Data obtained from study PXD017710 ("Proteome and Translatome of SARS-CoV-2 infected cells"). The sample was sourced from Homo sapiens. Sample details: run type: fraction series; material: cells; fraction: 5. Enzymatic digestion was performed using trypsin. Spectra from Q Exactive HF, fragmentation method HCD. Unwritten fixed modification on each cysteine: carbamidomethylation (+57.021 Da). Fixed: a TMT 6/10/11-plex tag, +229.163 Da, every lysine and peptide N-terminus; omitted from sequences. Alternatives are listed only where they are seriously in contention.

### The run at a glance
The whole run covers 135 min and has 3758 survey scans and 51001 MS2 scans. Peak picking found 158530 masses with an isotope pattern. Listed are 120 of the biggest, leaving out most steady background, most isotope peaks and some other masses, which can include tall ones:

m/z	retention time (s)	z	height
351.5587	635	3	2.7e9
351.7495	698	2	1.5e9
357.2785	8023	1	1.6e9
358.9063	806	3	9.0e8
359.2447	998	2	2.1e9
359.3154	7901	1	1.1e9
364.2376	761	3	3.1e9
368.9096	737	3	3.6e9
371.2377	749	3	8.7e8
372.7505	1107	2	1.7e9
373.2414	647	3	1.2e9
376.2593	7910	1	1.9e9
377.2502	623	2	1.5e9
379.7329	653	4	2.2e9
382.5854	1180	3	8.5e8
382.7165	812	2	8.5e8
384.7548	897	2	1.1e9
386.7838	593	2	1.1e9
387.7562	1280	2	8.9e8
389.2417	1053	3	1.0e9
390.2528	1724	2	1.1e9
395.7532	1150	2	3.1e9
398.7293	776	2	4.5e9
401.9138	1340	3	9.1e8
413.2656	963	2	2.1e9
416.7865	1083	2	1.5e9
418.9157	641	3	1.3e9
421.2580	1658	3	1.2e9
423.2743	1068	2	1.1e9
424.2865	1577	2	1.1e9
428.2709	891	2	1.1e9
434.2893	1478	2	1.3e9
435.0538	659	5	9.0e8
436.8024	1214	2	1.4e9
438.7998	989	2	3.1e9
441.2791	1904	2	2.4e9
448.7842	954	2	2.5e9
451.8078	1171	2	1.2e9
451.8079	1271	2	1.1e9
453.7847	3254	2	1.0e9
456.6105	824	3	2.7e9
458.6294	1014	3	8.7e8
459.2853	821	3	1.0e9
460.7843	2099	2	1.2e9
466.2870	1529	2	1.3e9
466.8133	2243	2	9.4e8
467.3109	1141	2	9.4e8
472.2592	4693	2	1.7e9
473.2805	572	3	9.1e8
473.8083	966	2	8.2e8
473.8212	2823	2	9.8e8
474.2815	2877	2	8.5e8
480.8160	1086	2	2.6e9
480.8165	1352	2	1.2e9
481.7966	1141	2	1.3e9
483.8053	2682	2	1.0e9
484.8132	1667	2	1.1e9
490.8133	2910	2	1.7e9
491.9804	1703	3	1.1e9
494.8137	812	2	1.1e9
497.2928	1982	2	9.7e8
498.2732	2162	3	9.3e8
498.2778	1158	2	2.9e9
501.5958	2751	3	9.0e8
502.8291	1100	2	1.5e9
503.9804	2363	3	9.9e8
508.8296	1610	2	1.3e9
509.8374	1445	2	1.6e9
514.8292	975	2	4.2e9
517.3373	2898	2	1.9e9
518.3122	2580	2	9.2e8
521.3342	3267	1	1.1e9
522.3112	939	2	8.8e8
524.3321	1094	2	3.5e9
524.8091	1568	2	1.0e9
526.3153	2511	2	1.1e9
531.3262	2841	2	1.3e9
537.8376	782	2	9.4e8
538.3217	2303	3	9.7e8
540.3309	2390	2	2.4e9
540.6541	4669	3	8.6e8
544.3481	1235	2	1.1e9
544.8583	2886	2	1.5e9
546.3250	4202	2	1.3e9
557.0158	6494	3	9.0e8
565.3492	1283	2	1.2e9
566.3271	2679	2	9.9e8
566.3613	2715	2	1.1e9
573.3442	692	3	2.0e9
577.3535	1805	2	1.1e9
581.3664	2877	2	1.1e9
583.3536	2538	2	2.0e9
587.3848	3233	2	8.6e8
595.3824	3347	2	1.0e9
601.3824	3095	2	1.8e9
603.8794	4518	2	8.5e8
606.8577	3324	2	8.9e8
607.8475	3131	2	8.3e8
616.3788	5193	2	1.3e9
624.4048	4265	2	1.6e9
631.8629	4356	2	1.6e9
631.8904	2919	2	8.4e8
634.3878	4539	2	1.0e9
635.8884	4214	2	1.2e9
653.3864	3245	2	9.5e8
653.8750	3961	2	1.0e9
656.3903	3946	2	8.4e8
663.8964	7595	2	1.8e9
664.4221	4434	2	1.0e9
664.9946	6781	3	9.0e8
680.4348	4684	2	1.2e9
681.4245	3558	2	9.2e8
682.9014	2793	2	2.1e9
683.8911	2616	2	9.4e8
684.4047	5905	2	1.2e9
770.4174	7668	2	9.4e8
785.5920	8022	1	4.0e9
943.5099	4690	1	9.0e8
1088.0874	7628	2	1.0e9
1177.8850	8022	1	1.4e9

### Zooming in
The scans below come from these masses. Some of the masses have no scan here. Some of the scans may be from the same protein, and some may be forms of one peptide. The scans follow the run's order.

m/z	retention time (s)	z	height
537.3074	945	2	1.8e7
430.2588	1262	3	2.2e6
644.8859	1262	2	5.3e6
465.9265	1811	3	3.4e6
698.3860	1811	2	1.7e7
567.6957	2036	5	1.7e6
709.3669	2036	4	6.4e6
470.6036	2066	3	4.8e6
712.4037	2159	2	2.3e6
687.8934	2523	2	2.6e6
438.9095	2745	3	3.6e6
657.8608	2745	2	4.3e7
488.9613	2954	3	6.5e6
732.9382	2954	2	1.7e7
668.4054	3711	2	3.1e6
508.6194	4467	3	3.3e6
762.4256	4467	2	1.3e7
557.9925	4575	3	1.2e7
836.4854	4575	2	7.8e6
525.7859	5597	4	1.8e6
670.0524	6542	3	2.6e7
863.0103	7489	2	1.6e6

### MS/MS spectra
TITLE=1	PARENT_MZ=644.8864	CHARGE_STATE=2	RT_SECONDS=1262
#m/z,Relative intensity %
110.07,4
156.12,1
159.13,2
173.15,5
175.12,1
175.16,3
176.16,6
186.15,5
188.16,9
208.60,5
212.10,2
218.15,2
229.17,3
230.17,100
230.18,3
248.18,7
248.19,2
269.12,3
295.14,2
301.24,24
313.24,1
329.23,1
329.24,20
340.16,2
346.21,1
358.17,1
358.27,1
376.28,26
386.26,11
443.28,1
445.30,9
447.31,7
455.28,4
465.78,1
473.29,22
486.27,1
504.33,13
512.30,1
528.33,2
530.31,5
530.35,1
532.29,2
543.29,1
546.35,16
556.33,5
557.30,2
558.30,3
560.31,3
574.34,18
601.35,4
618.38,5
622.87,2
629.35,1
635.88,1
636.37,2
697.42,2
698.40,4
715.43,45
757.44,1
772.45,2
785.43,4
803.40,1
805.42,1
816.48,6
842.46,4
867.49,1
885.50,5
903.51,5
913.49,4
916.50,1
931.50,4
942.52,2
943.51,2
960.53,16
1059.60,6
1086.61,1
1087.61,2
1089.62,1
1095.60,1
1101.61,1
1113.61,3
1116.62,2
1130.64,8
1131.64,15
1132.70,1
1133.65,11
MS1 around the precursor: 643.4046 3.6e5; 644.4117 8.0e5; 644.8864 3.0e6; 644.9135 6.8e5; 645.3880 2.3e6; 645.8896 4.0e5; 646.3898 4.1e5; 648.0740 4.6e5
Interpreted peaks:
212.10 int(PN)
230.17 cleaved tag
269.12 int(PNG)
301.24 a1
329.24 b1
340.16 int(PNGA)
358.27 a2
376.28 y1
386.26 b2
445.30 a3
447.31 y2
455.28 b3-H2O
473.29 b3
504.33 y3
546.35 a4
556.33 b4-H2O
574.34 b4
601.35 y4-NH3
618.38 y4
635.88 precursor-H2O++
636.37 precursor-NH3++
698.40 y5-NH3
715.43 y5
757.44 a6
785.43 b6
816.48 y6
842.46 b7
885.50 y7-H2O
903.51 y7
913.49 b8
942.52 y8-H2O
943.51 y8-NH3
960.53 y8
Sequence: VGSTPNGAK (confident, 99%)
From: Signal transducing adapter molecule 2 (STAM2, O75886)

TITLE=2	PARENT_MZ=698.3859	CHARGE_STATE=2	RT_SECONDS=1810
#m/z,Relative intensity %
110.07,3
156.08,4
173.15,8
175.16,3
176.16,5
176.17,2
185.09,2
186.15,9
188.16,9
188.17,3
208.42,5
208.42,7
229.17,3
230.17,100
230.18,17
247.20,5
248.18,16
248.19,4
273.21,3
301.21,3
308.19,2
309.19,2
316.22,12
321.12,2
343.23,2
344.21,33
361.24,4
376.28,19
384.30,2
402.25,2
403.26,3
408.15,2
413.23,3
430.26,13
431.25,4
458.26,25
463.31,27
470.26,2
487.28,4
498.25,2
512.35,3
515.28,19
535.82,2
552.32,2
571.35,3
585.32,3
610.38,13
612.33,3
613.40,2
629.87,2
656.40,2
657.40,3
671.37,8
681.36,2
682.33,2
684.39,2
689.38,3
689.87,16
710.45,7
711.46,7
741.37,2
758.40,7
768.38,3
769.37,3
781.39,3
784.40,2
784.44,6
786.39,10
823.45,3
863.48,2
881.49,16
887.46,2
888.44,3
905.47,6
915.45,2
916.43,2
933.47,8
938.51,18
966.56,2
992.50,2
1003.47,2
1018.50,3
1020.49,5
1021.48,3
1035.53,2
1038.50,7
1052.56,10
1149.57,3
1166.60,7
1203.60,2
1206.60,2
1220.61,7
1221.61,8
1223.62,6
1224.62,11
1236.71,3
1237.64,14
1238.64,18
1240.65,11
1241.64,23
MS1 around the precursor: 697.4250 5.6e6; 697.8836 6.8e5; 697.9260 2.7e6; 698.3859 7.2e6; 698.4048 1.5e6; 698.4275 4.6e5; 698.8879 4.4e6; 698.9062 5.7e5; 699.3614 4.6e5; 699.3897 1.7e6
Interpreted peaks:
230.17 cleaved tag
316.22 a1
344.21 b1
376.28 y1
430.26 a2
458.26 b2
463.31 y2
487.28 a3
498.25 b3-NH3
515.28 b3
610.38 y3
612.33 b4
681.36 b5-H2O
682.33 b5-NH3
689.38 precursor-H2O++
689.87 precursor-NH3++
758.40 a6
768.38 b6-H2O
769.37 b6-NH3
784.44 y5
786.39 b6
863.48 y6-H2O
881.49 y6
905.47 a7
915.45 b7-H2O
916.43 b7-NH3
933.47 b7
938.51 y7
992.50 a8
1003.47 b8-NH3
1020.49 b8
1035.53 y8-NH3
1052.56 y8
Sequence: NNGPSSFSK (confident, 99%)
From: Integrin alpha-V (ITGAV, P06756)

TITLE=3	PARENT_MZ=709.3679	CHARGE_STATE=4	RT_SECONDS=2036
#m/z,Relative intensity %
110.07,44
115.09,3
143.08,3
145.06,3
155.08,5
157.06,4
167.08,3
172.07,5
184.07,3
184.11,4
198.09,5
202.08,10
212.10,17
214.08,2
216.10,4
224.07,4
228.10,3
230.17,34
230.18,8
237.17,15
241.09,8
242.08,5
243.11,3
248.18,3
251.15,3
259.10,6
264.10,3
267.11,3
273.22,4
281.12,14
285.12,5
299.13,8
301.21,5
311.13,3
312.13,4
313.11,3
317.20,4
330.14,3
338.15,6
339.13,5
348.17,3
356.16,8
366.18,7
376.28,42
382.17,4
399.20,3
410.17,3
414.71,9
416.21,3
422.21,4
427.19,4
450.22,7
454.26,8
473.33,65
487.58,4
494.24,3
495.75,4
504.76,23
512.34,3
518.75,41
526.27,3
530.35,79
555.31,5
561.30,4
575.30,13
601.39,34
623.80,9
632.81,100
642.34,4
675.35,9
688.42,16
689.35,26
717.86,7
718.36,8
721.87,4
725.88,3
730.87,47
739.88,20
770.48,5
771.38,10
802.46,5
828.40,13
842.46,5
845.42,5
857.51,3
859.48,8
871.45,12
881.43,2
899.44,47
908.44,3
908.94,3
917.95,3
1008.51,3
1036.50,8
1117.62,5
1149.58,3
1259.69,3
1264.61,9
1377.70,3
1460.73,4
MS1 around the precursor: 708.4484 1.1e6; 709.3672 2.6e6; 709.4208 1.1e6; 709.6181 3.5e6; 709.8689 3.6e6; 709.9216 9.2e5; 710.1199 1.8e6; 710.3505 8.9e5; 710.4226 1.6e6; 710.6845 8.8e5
Interpreted peaks:
110.07 H immonium
115.09 int(AA-CO)
143.08 int(AA)
145.06 int(SG)
155.08 int(GP)
172.07 int(GN)
184.07 int(NS-H2O)
184.11 int(PN-CO)
198.09 int(SGA-H2O)
202.08 int(NS)
212.10 int(PN)
216.10 int(SGA)
230.17 cleaved tag
237.17 y2++
241.09 int(NSG-H2O)
243.11 int(AGN)
251.15 int(HL)
259.10 int(NSG)
281.12 int(PNS-H2O)
299.13 int(PNS)
317.20 b1
330.14 int(NSGA)
356.16 int(PNSG)
366.18 int(HLD)
376.28 y1
414.71 b6++
422.21 b10+++
427.19 int(PNSGA)
450.22 b7++
454.26 b2
473.33 y2
512.34 y3-H2O
518.75 b8++
530.35 y3
555.31 b3
575.30 b9++
601.39 y4
623.80 b10-H2O++
632.81 b10++
642.34 b4
688.42 y5
689.35 b11++
730.87 b12-H2O++
739.88 b12++
771.38 b5
802.46 y6
828.40 b6
842.46 y7-NH3
845.42 b14++
859.48 y7
871.45 a7
881.43 b7-H2O
899.44 b7
908.44 b16-H2O++
908.94 b16-NH3++
1008.51 a8
1036.50 b8
1149.58 b9
1264.61 b10
1377.70 b11
1460.73 b12-H2O
Sequence: SHTSEGAHLDITPNSGAAGNSAGPK (confident, 99%)
From: Protein NDRG1 (NDRG1, Q92597)

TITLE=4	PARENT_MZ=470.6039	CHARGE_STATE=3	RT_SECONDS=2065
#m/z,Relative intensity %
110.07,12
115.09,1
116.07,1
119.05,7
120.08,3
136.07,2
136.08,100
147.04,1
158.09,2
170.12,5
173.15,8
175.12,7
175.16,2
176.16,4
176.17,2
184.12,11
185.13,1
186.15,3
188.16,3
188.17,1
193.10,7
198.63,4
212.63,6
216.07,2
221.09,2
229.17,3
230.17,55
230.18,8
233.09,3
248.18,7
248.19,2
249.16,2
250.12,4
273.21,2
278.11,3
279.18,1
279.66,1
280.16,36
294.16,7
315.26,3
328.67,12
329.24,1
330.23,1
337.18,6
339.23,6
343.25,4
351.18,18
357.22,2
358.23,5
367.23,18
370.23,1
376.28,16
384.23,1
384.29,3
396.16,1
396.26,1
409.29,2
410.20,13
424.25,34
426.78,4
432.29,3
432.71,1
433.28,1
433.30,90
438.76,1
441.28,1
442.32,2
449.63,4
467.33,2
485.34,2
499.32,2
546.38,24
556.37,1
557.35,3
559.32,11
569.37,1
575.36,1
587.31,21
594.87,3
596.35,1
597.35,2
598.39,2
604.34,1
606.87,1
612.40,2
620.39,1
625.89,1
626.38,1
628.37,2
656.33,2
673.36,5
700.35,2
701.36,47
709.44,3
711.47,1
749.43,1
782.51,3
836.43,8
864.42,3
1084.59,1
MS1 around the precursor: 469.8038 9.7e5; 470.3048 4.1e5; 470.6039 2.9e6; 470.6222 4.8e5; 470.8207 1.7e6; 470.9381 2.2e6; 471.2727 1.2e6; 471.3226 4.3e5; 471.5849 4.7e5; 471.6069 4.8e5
Interpreted peaks:
110.07 H immonium
136.08 Y immonium
184.12 b1++
193.10 int(GY-CO)
212.63 b2++
221.09 int(GY)
230.17 cleaved tag
250.12 int(YN-CO)
278.11 int(YN)
294.16 b3++
339.23 a1
351.18 b4++
367.23 b1
376.28 y1
396.26 a2
424.25 b2
432.71 b5++
433.30 y2
546.38 y3
559.32 a3
587.31 b3
673.36 a4
701.36 b4
709.44 y4
836.43 a5
864.42 b5
Sequence: HGYNYLGK (confident, 99%)
From: DNA-directed RNA polymerase III subunit RPC2 (POLR3B, Q9NW08)

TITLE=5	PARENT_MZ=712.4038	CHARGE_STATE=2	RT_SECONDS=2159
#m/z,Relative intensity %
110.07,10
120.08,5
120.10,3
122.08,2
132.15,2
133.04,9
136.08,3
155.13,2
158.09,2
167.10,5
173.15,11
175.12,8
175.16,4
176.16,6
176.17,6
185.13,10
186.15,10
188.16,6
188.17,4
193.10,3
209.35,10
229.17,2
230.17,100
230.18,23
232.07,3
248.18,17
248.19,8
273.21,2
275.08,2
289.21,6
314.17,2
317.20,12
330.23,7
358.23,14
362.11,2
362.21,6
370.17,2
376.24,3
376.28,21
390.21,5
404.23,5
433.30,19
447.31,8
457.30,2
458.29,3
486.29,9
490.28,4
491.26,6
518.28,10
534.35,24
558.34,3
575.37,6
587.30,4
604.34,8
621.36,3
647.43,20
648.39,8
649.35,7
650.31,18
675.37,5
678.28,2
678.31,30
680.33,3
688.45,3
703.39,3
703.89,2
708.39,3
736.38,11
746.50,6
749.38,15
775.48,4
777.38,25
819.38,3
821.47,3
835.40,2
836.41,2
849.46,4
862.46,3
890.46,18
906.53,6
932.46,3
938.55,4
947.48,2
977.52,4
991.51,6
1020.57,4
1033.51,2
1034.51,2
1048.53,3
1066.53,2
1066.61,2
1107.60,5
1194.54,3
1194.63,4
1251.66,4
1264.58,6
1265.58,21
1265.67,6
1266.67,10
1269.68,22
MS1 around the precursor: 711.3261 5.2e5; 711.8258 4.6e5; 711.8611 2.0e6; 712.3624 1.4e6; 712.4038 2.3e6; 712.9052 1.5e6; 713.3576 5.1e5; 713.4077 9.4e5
Interpreted peaks:
133.04 C(cam) immonium
230.17 cleaved tag
289.21 a1
317.20 b1
362.11 int(SNC)
376.24 a2
376.28 y1
404.23 b2
433.30 y2
490.28 a3
518.28 b3
534.35 y3
647.43 y4
650.31 a4
678.31 b4
703.39 precursor-H2O++
703.89 precursor-NH3++
746.50 y5
749.38 a5
777.38 b5
862.46 a6
890.46 b6
906.53 y6
991.51 b7
1020.57 y7
1048.53 b8
1107.60 y8
Sequence: SSNCVLTGK (confident, 99%)
From: DNA-directed RNA polymerase III subunit RPC2 (POLR3B, Q9NW08)

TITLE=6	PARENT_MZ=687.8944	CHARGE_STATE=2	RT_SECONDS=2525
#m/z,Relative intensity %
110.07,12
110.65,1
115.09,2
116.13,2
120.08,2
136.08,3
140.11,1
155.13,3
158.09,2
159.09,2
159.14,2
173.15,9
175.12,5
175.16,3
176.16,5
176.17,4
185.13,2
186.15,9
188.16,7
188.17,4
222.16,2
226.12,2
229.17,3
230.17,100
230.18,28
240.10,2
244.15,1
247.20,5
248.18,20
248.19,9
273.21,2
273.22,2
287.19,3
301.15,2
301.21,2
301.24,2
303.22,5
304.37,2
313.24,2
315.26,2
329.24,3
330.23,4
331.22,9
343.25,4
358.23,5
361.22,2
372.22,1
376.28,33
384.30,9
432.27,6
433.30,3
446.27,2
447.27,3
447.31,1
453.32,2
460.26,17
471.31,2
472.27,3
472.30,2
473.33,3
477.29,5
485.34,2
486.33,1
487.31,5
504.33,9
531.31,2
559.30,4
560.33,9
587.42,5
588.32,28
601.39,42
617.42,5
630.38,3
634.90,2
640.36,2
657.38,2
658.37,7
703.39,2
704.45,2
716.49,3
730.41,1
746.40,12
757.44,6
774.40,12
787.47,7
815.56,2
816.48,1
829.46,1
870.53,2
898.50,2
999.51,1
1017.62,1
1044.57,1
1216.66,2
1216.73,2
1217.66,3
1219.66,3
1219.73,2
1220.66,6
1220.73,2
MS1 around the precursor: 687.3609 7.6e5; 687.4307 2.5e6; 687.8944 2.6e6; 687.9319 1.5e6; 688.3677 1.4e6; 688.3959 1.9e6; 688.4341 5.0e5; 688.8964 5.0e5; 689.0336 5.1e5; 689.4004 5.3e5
Interpreted peaks:
159.09 W immonium
230.17 cleaved tag
303.22 a1
331.22 b1
376.28 y1
432.27 a2
460.26 b2
486.33 y2-H2O
487.31 y2-NH3
504.33 y2
560.33 a3
588.32 b3
601.39 y3
746.40 a4
774.40 b4
787.47 y4
898.50 y5-NH3
999.51 b6
1044.57 y6
Sequence: TEQWPQK (confident, 99%)
From: Mediator of RNA polymerase II transcription subunit 25 (MED25, Q71SY5)

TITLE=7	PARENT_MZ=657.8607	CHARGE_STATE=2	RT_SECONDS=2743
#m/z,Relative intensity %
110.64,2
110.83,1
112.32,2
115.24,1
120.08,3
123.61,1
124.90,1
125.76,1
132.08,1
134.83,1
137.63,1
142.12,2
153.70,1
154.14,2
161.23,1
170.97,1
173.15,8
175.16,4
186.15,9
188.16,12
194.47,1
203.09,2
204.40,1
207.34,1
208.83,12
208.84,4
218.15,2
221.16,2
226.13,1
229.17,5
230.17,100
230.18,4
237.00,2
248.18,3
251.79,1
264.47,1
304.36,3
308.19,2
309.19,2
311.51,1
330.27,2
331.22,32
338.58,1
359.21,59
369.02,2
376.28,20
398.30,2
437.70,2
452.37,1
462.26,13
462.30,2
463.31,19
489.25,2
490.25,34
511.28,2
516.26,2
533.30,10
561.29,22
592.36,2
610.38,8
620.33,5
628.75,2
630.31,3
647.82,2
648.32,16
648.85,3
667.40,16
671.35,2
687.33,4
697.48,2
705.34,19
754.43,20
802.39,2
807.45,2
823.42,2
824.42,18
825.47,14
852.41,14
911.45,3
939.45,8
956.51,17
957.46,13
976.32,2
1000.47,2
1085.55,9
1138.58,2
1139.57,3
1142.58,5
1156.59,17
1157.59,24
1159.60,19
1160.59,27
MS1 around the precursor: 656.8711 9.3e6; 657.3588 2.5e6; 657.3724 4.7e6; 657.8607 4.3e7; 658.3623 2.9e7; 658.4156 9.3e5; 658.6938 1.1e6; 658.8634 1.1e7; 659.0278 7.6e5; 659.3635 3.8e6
Interpreted peaks:
120.08 F immonium
203.09 int(MA)
230.17 cleaved tag
331.22 a1
359.21 b1
376.28 y1
462.26 a2
463.31 y2
490.25 b2
533.30 a3
561.29 b3
592.36 y3-H2O
610.38 y3
620.33 a4
630.31 b4-H2O
648.32 b4
648.85 precursor-H2O++
667.40 y4
687.33 b5-H2O
705.34 b5
754.43 y5
807.45 y6-H2O
824.42 a6
825.47 y6
852.41 b6
911.45 a7
939.45 b7
956.51 y7
Sequence: EMASGFSK (confident, 99%)
From: Membrane-bound acylglycerophosphatidylinositol O-acyltransferase MBOAT7 (MBOAT7, Q96N66)

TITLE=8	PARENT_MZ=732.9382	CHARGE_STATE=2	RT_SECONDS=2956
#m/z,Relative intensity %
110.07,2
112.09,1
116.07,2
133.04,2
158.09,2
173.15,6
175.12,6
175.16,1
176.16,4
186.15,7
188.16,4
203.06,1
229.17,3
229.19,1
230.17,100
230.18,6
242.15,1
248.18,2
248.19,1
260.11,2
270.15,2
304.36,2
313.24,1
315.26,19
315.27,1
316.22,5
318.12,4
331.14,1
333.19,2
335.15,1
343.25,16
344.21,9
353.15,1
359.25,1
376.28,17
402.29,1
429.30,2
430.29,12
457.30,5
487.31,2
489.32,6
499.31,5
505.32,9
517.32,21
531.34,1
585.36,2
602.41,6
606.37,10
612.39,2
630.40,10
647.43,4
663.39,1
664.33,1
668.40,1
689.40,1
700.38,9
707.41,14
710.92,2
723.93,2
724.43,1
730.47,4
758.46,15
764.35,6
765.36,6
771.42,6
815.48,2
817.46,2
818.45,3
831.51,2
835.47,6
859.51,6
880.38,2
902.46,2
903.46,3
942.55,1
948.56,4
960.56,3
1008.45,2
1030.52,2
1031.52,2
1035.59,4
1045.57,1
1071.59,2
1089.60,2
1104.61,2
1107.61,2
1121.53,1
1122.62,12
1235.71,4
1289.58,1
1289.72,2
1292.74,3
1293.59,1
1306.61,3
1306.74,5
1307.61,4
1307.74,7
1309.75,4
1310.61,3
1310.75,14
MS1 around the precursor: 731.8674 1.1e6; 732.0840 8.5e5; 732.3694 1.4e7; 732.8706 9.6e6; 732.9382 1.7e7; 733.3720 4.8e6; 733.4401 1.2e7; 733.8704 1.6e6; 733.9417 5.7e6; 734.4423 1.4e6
Interpreted peaks:
230.17 cleaved tag
242.15 int(LQ)
315.26 a1
343.25 b1
359.25 y1-NH3
376.28 y1
402.29 a2
430.29 b2
487.31 y2-H2O
489.32 a3
499.31 b3-H2O
505.32 y2
517.32 b3
602.41 a4
606.37 y3
612.39 b4-H2O
630.40 b4
689.40 y4-H2O
707.41 y4
723.93 precursor-H2O++
724.43 precursor-NH3++
730.47 a5
758.46 b5
817.46 y5-H2O
818.45 y5-NH3
831.51 a6
835.47 y5
859.51 b6
942.55 b7-H2O
948.56 y6
960.56 b7
1035.59 y7
1071.59 b8-H2O
1089.60 b8
1104.61 y8-H2O
1122.62 y8
Sequence: ISSLQTTEK (confident, 99%)
From: Integrin alpha-V (ITGAV, P06756)
Another precursor seems to contribute: NLQDAMQVCR/2 at m/z 732.37, with y1 175.12, y2 335.15, b2 457.30, b3 585.36, b4 700.38, y6 764.35, b5 771.42, b6 902.46, b7 1030.52

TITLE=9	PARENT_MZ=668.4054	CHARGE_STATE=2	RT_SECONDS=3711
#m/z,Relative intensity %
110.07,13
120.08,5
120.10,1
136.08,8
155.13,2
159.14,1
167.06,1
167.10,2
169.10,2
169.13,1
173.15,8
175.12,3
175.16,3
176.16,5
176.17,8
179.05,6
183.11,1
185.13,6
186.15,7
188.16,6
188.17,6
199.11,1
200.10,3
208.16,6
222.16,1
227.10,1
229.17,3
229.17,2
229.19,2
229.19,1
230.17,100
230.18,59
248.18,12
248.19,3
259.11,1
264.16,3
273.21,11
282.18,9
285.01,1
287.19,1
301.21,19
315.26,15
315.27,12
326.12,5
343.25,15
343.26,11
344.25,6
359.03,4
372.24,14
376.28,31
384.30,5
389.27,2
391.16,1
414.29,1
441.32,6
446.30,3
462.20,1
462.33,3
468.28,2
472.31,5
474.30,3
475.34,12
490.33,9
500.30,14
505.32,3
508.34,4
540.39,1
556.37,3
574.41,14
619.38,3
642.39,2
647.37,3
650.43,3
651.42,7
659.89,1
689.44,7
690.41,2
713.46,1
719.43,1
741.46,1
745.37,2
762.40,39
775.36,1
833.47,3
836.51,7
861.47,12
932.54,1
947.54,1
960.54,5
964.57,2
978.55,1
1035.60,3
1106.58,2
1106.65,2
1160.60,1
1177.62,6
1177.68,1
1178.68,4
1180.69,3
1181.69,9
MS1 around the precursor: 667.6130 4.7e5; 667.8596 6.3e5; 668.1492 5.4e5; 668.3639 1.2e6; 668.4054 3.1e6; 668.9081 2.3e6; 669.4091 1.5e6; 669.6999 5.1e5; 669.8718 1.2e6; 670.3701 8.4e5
Interpreted peaks:
120.08 F immonium
230.17 cleaved tag
273.21 a1
301.21 b1
344.25 a2
372.24 b2
376.28 y1
391.16 int(QFD)
462.20 int(AQFD)
472.31 a3
475.34 y2
500.30 b3
574.41 y3
619.38 a4
647.37 b4
659.89 precursor-NH3++
689.44 y4
745.37 b5-NH3
762.40 b5
833.47 a6
836.51 y5
861.47 b6
932.54 a7
947.54 y6-NH3
960.54 b7
964.57 y6
1035.60 y7
Sequence: AAQFDVVK (confident, 99%)
From: DNA-directed RNA polymerase III subunit RPC2 (POLR3B, Q9NW08)

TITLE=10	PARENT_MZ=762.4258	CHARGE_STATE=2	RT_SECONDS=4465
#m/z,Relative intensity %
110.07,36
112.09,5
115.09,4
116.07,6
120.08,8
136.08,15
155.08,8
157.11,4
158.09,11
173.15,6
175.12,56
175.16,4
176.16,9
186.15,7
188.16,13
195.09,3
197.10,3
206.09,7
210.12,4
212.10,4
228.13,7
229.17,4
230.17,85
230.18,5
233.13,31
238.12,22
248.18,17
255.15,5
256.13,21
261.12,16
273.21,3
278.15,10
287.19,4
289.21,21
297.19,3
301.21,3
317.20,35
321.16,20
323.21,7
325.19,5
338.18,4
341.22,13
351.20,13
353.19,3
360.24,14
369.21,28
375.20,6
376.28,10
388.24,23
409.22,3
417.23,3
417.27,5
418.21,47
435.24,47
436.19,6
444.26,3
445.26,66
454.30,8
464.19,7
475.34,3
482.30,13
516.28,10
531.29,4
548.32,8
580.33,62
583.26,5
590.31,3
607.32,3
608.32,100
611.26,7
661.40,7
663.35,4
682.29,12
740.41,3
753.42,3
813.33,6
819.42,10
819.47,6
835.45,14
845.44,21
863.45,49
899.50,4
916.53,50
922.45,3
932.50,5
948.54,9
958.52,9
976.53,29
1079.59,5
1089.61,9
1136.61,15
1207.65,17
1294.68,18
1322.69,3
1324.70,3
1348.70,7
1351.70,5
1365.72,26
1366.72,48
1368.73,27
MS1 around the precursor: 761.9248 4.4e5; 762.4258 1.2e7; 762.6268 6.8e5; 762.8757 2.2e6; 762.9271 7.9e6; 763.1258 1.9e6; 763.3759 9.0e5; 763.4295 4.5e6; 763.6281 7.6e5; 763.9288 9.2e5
Interpreted peaks:
112.09 R-NH3 immonium
136.08 Y immonium
155.08 int(PG)
157.11 y1-H2O
158.09 y1-NH3
175.12 y1
230.17 cleaved tag
233.13 int(YP-CO)
238.12 int(PGT-H2O)
256.13 int(PGT)
261.12 int(YP)
289.21 a1
317.20 b1
321.16 y2-NH3
338.18 y2
360.24 a2
369.21 int(PGTL)
388.24 b2
417.23 y3-H2O
417.27 a3
418.21 y3-NH3
435.24 y3
445.26 b3
482.30 int(PGTLI)
531.29 y4-NH3
548.32 y4
580.33 a4
590.31 b4-H2O
608.32 b4
661.40 y5
753.42 precursor-H2O++
819.47 y7
835.45 a7
845.44 b7-H2O
863.45 b7
899.50 y8-NH3
916.53 y8
948.54 a8
958.52 b8-H2O
976.53 b8
1079.59 y9
1089.61 b9
1136.61 y10
1207.65 y11
Sequence: SAGYPGTLIPYR (confident, 99%)
From: Dehydrogenase/reductase SDR family member 11 (DHRS11, Q6UWP2)

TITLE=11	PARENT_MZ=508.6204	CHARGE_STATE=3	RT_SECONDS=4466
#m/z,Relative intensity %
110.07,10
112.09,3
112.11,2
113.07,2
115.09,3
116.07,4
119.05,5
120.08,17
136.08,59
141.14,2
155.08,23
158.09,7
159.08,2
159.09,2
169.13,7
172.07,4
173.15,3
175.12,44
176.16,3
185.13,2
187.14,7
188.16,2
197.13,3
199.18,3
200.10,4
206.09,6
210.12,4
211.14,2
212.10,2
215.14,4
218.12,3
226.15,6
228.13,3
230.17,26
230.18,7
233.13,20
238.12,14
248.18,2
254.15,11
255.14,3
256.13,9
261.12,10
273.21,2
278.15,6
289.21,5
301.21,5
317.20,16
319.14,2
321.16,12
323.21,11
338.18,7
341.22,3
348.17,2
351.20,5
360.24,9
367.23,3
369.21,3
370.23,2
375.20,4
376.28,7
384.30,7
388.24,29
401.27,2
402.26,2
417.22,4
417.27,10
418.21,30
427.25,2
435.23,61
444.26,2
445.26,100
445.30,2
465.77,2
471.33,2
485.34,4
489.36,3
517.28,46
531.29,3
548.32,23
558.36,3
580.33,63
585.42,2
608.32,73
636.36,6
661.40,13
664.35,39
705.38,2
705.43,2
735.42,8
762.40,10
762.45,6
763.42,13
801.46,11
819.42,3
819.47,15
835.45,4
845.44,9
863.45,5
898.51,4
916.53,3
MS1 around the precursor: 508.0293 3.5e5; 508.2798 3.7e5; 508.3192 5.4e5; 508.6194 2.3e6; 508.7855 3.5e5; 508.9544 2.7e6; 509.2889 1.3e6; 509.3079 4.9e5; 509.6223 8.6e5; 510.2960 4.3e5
The same neutral mass as scan 10, in a different charge state and at about the same time. Shared peaks include that scan's b7, y1, y2, y3, y4, y5, y7 and y8.
Interpreted peaks:
112.09 R-NH3 immonium
136.08 Y immonium
155.08 int(PG)
158.09 y1-NH3
159.08 int(GT)
175.12 y1
187.14 int(TL-CO)
197.13 int(TL-H2O)
211.14 int(IP)
215.14 int(TL)
218.12 y3++
230.17 cleaved tag
233.13 int(YP-CO)
238.12 int(PGT-H2O)
256.13 int(PGT)
261.12 int(YP)
289.21 a1
317.20 b1
321.16 y2-NH3
338.18 y2
360.24 a2
369.21 int(PGTL)
370.23 b2-H2O
388.24 b2
417.22 y3-H2O
417.27 a3
418.21 y3-NH3
427.25 b3-H2O
435.23 y3
445.26 b3
531.29 y4-NH3
548.32 y4
580.33 a4
608.32 b4
661.40 y5
705.38 b5
762.40 b6
762.45 y6
801.46 y7-H2O
819.47 y7
835.45 a7
845.44 b7-H2O
863.45 b7
898.51 y8-H2O
916.53 y8
Sequence: SAGYPGTLIPYR (confident, 99%)
From: Dehydrogenase/reductase SDR family member 11 (DHRS11, Q6UWP2)

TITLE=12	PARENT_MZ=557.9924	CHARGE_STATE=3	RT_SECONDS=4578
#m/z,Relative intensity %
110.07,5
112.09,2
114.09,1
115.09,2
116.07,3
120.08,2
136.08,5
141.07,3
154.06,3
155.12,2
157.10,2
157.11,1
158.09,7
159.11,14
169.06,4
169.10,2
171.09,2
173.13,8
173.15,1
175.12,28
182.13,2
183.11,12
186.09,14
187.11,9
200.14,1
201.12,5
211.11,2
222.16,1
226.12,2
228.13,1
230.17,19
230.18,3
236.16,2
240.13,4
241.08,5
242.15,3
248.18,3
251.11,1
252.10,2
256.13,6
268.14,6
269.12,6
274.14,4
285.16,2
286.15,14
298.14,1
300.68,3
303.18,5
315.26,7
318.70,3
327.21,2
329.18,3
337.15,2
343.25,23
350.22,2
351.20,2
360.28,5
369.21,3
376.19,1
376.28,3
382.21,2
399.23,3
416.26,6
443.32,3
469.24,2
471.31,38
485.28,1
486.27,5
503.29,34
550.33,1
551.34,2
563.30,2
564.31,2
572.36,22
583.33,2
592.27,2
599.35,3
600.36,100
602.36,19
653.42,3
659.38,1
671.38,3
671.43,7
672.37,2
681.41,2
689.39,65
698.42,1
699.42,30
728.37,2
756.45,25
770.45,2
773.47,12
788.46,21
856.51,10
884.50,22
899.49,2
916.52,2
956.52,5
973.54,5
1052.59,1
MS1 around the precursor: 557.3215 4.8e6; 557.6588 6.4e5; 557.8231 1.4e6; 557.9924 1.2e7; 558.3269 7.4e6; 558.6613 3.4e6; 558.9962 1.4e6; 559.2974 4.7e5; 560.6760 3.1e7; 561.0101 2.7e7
Interpreted peaks:
112.09 R-NH3 immonium
157.10 int(VG)
157.11 y1-H2O
158.09 y1-NH3
159.11 int(VS-CO)
169.10 int(VS-H2O)
173.13 int(SL-CO)
175.12 y1
183.11 int(SL-H2O)
186.09 int(GQ)
187.11 int(VS)
200.14 int(QV-CO)
201.12 int(SL)
228.13 int(QV)
230.17 cleaved tag
242.15 int(LQ)
256.13 int(SVS-H2O)
274.14 int(SVS)
285.16 int(VGQ)
286.15 y2-NH3
303.18 y2
315.26 a1
329.18 int(SLQ)
343.25 b1
399.23 y3-NH3
416.26 y3
443.32 a2
471.31 b2
485.28 y4-H2O
486.27 y4-NH3
503.29 y4
572.36 a3
583.33 b3-NH3
600.36 b3
602.36 y5
671.38 y6-H2O
671.43 a4
672.37 y6-NH3
681.41 b4-H2O
689.39 y6
699.42 b4
756.45 b5
770.45 y7-H2O
788.46 y7
856.51 a6
884.50 b6
899.49 y8-NH3
916.52 y8
956.52 y9-NH3
973.54 y9
1052.59 b8-H2O
Sequence: LQEVGQVSVSLQR (confident, 99%)
From: Integrin alpha-V (ITGAV, P06756)

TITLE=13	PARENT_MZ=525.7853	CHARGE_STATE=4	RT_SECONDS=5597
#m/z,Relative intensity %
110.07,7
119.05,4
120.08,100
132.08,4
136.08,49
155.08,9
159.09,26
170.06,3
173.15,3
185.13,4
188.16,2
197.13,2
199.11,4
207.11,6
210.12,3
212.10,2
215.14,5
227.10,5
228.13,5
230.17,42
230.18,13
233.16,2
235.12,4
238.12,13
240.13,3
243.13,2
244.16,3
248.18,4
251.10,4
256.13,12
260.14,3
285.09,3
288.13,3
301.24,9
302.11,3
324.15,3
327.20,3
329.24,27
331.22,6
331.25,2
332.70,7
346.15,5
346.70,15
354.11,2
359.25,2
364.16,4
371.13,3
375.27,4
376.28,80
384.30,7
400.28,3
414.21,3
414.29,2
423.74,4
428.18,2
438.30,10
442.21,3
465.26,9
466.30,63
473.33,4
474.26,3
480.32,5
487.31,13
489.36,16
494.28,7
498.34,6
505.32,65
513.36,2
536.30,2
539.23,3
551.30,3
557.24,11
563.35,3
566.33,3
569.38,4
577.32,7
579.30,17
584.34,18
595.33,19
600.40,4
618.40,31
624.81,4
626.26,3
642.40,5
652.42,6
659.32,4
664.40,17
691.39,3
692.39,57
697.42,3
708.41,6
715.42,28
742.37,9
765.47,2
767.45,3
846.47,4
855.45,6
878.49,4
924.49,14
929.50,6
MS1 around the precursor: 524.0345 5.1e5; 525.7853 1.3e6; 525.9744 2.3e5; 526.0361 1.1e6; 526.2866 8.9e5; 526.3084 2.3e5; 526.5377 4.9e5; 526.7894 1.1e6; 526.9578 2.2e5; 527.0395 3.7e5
Interpreted peaks:
110.07 H immonium
120.08 F immonium
155.08 int(PG)
159.09 W immonium
199.11 int(PE-CO)
215.14 int(LE-CO)
227.10 int(PE)
230.17 cleaved tag
235.12 int(HP)
238.12 int(PGT-H2O)
243.13 int(LE)
244.16 y2-H2O++
256.13 int(PGT)
260.14 int(TW-CO)
288.13 int(TW)
301.24 a1
302.11 int(WD)
324.15 int(PEP)
329.24 b1
346.15 int(HPE-H2O)
346.70 b4++
359.25 y1-NH3
364.16 int(HPE)
376.28 y1
423.74 b6++
438.30 a2
442.21 int(PGTW)
465.26 b7-H2O++
466.30 b2
474.26 b7++
487.31 y2-H2O
505.32 y2
557.24 int(PGTWD)
563.35 b3
600.40 y3-H2O
618.40 y3
624.81 b9++
659.32 b10-H2O++
664.40 a4
692.39 b4
765.47 y4
846.47 b6
929.50 b7-H2O
Sequence: VHPEPGTWDSFLEK (confident, 99%)
From: Sulfotransferase 1A1 (SULT1A1, P50225)
Another precursor seems to contribute: TYTLTDYLK/3 at m/z 525.97, with y2 489.36, b2 494.28, b3 595.33, y3 652.42, b4 708.41, y4 767.45, b6 924.49

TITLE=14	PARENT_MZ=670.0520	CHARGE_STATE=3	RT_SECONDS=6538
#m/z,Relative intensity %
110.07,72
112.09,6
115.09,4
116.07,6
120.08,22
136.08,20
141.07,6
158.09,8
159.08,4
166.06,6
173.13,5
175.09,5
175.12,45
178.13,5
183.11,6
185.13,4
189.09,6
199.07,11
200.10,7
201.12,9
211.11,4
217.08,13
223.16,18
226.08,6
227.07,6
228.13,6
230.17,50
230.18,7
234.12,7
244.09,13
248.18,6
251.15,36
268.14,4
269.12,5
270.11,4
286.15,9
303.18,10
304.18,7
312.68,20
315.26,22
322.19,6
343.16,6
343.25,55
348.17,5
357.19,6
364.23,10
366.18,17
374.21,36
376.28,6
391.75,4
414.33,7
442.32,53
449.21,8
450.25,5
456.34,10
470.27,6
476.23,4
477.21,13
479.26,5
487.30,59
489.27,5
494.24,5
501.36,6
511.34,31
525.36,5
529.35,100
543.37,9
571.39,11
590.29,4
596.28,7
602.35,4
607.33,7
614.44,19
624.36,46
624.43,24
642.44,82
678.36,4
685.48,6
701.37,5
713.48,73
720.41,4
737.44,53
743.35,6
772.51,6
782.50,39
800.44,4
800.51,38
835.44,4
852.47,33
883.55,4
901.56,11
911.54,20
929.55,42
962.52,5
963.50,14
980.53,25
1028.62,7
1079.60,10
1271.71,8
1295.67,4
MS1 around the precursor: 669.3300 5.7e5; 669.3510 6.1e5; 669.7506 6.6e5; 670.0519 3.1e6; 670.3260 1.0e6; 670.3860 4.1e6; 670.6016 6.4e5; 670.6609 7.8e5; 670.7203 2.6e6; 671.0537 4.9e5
Interpreted peaks:
110.07 H immonium
112.09 R-NH3 immonium
141.07 int(AS-H2O)
158.09 y1-NH3
159.08 int(AS)
173.13 int(SL-CO)
175.12 y1
183.11 int(SL-H2O)
185.13 int(LA)
189.09 int(SE-CO)
199.07 int(SE-H2O)
200.10 int(AQ)
201.12 int(SL)
217.08 int(SE)
223.16 int(LH-CO)
228.13 int(VQ)
230.17 cleaved tag
244.09 int(QD)
251.15 int(LH)
286.15 y2-NH3
303.18 y2
312.68 y5++
315.26 a1
322.19 int(HLA)
343.16 int(VQD)
343.25 b1
357.19 y3-NH3
364.23 int(LHL)
366.18 int(DLH)
374.21 y3
414.33 a2
442.32 b2
450.25 int(HLAQ)
470.27 y4-NH3
479.26 int(DLHL)
487.30 y4
494.24 int(QDLH)
501.36 a3
511.34 b3-H2O
529.35 b3
607.33 y5-NH3
614.44 a4
624.36 y5
624.43 b4-H2O
642.44 b4
685.48 a5
713.48 b5
720.41 y6-NH3
737.44 y6
772.51 a6
782.50 b6-H2O
800.51 b6
835.44 y7-NH3
852.47 y7
901.56 a7
911.54 b7-H2O
929.55 b7
962.52 y8-H2O
963.50 y8-NH3
980.53 y8
1028.62 b8
1079.60 y9
1271.71 b10
1295.67 y11
Sequence: LVSLASEVQDLHLAQR (confident, 99%)
From: Membrane-bound acylglycerophosphatidylinositol O-acyltransferase MBOAT7 (MBOAT7, Q96N66)

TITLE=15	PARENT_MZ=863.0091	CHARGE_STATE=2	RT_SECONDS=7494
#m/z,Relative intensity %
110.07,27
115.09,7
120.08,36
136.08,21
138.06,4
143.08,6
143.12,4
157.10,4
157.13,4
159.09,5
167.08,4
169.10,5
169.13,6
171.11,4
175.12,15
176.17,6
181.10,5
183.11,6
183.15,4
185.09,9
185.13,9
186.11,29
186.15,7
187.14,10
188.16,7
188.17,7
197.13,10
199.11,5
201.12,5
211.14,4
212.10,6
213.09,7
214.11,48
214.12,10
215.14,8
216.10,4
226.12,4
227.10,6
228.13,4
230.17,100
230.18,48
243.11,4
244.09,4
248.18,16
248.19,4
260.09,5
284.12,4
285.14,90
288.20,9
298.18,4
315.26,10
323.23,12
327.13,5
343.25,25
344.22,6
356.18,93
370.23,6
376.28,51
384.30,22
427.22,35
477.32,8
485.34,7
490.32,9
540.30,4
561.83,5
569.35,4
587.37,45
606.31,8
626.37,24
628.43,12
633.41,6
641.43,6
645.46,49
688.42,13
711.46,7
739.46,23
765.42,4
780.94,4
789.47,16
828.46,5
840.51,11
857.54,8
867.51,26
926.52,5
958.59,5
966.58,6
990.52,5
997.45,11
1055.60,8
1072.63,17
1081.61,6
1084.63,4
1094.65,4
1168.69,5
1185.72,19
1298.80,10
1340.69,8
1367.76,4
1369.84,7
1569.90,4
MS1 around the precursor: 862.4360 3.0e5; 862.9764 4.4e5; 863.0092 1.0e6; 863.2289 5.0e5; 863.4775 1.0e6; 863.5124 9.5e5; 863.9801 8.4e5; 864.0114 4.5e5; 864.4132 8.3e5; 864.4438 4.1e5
Interpreted peaks: nothing assigned
Sequence: none found

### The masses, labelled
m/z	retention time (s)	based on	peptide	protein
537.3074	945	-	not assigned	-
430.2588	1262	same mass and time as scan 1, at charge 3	VGSTPNGAK	STAM2
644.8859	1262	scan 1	VGSTPNGAK	STAM2
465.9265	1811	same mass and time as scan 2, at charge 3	NNGPSSFSK	ITGAV
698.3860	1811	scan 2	NNGPSSFSK	ITGAV
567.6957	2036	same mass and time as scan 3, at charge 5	SHTSEGAHLDITPNSGAAGNSAGPK	NDRG1
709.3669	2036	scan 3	SHTSEGAHLDITPNSGAAGNSAGPK	NDRG1
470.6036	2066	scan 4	HGYNYLGK	POLR3B
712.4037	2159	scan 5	SSNCVLTGK	POLR3B
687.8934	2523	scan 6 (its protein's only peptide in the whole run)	TEQWPQK	MED25 (rests on one peptide)
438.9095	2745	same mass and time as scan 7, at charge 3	EMASGFSK	MBOAT7
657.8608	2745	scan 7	EMASGFSK	MBOAT7
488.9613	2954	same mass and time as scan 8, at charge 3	ISSLQTTEK	ITGAV
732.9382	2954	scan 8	ISSLQTTEK	ITGAV
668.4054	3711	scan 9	AAQFDVVK	POLR3B
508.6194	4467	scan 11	SAGYPGTLIPYR	DHRS11
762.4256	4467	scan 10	SAGYPGTLIPYR	DHRS11
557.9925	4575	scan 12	LQEVGQVSVSLQR	ITGAV
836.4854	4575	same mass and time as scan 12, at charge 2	LQEVGQVSVSLQR	ITGAV
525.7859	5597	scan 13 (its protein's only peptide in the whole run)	VHPEPGTWDSFLEK	SULT1A1 (rests on one peptide)
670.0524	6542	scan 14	LVSLASEVQDLHLAQR	MBOAT7
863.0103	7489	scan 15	not assigned	-

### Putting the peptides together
- Scans 2, 8 and 12: 3 peptides of Integrin alpha-V (ITGAV, P06756). These scans cover residues 339-351, 814-822 and 865-873 of its 1048 residues.
- Scans 4, 5 and 9: 3 peptides of DNA-directed RNA polymerase III subunit RPC2 (POLR3B, Q9NW08). These scans cover residues 142-150, 397-404 and 979-986 of its 1133 residues.
- Scans 7 and 14: 2 peptides of Membrane-bound acylglycerophosphatidylinositol O-acyltransferase MBOAT7 (MBOAT7, Q96N66). These scans cover residues 112-127 and 129-136 of its 472 residues.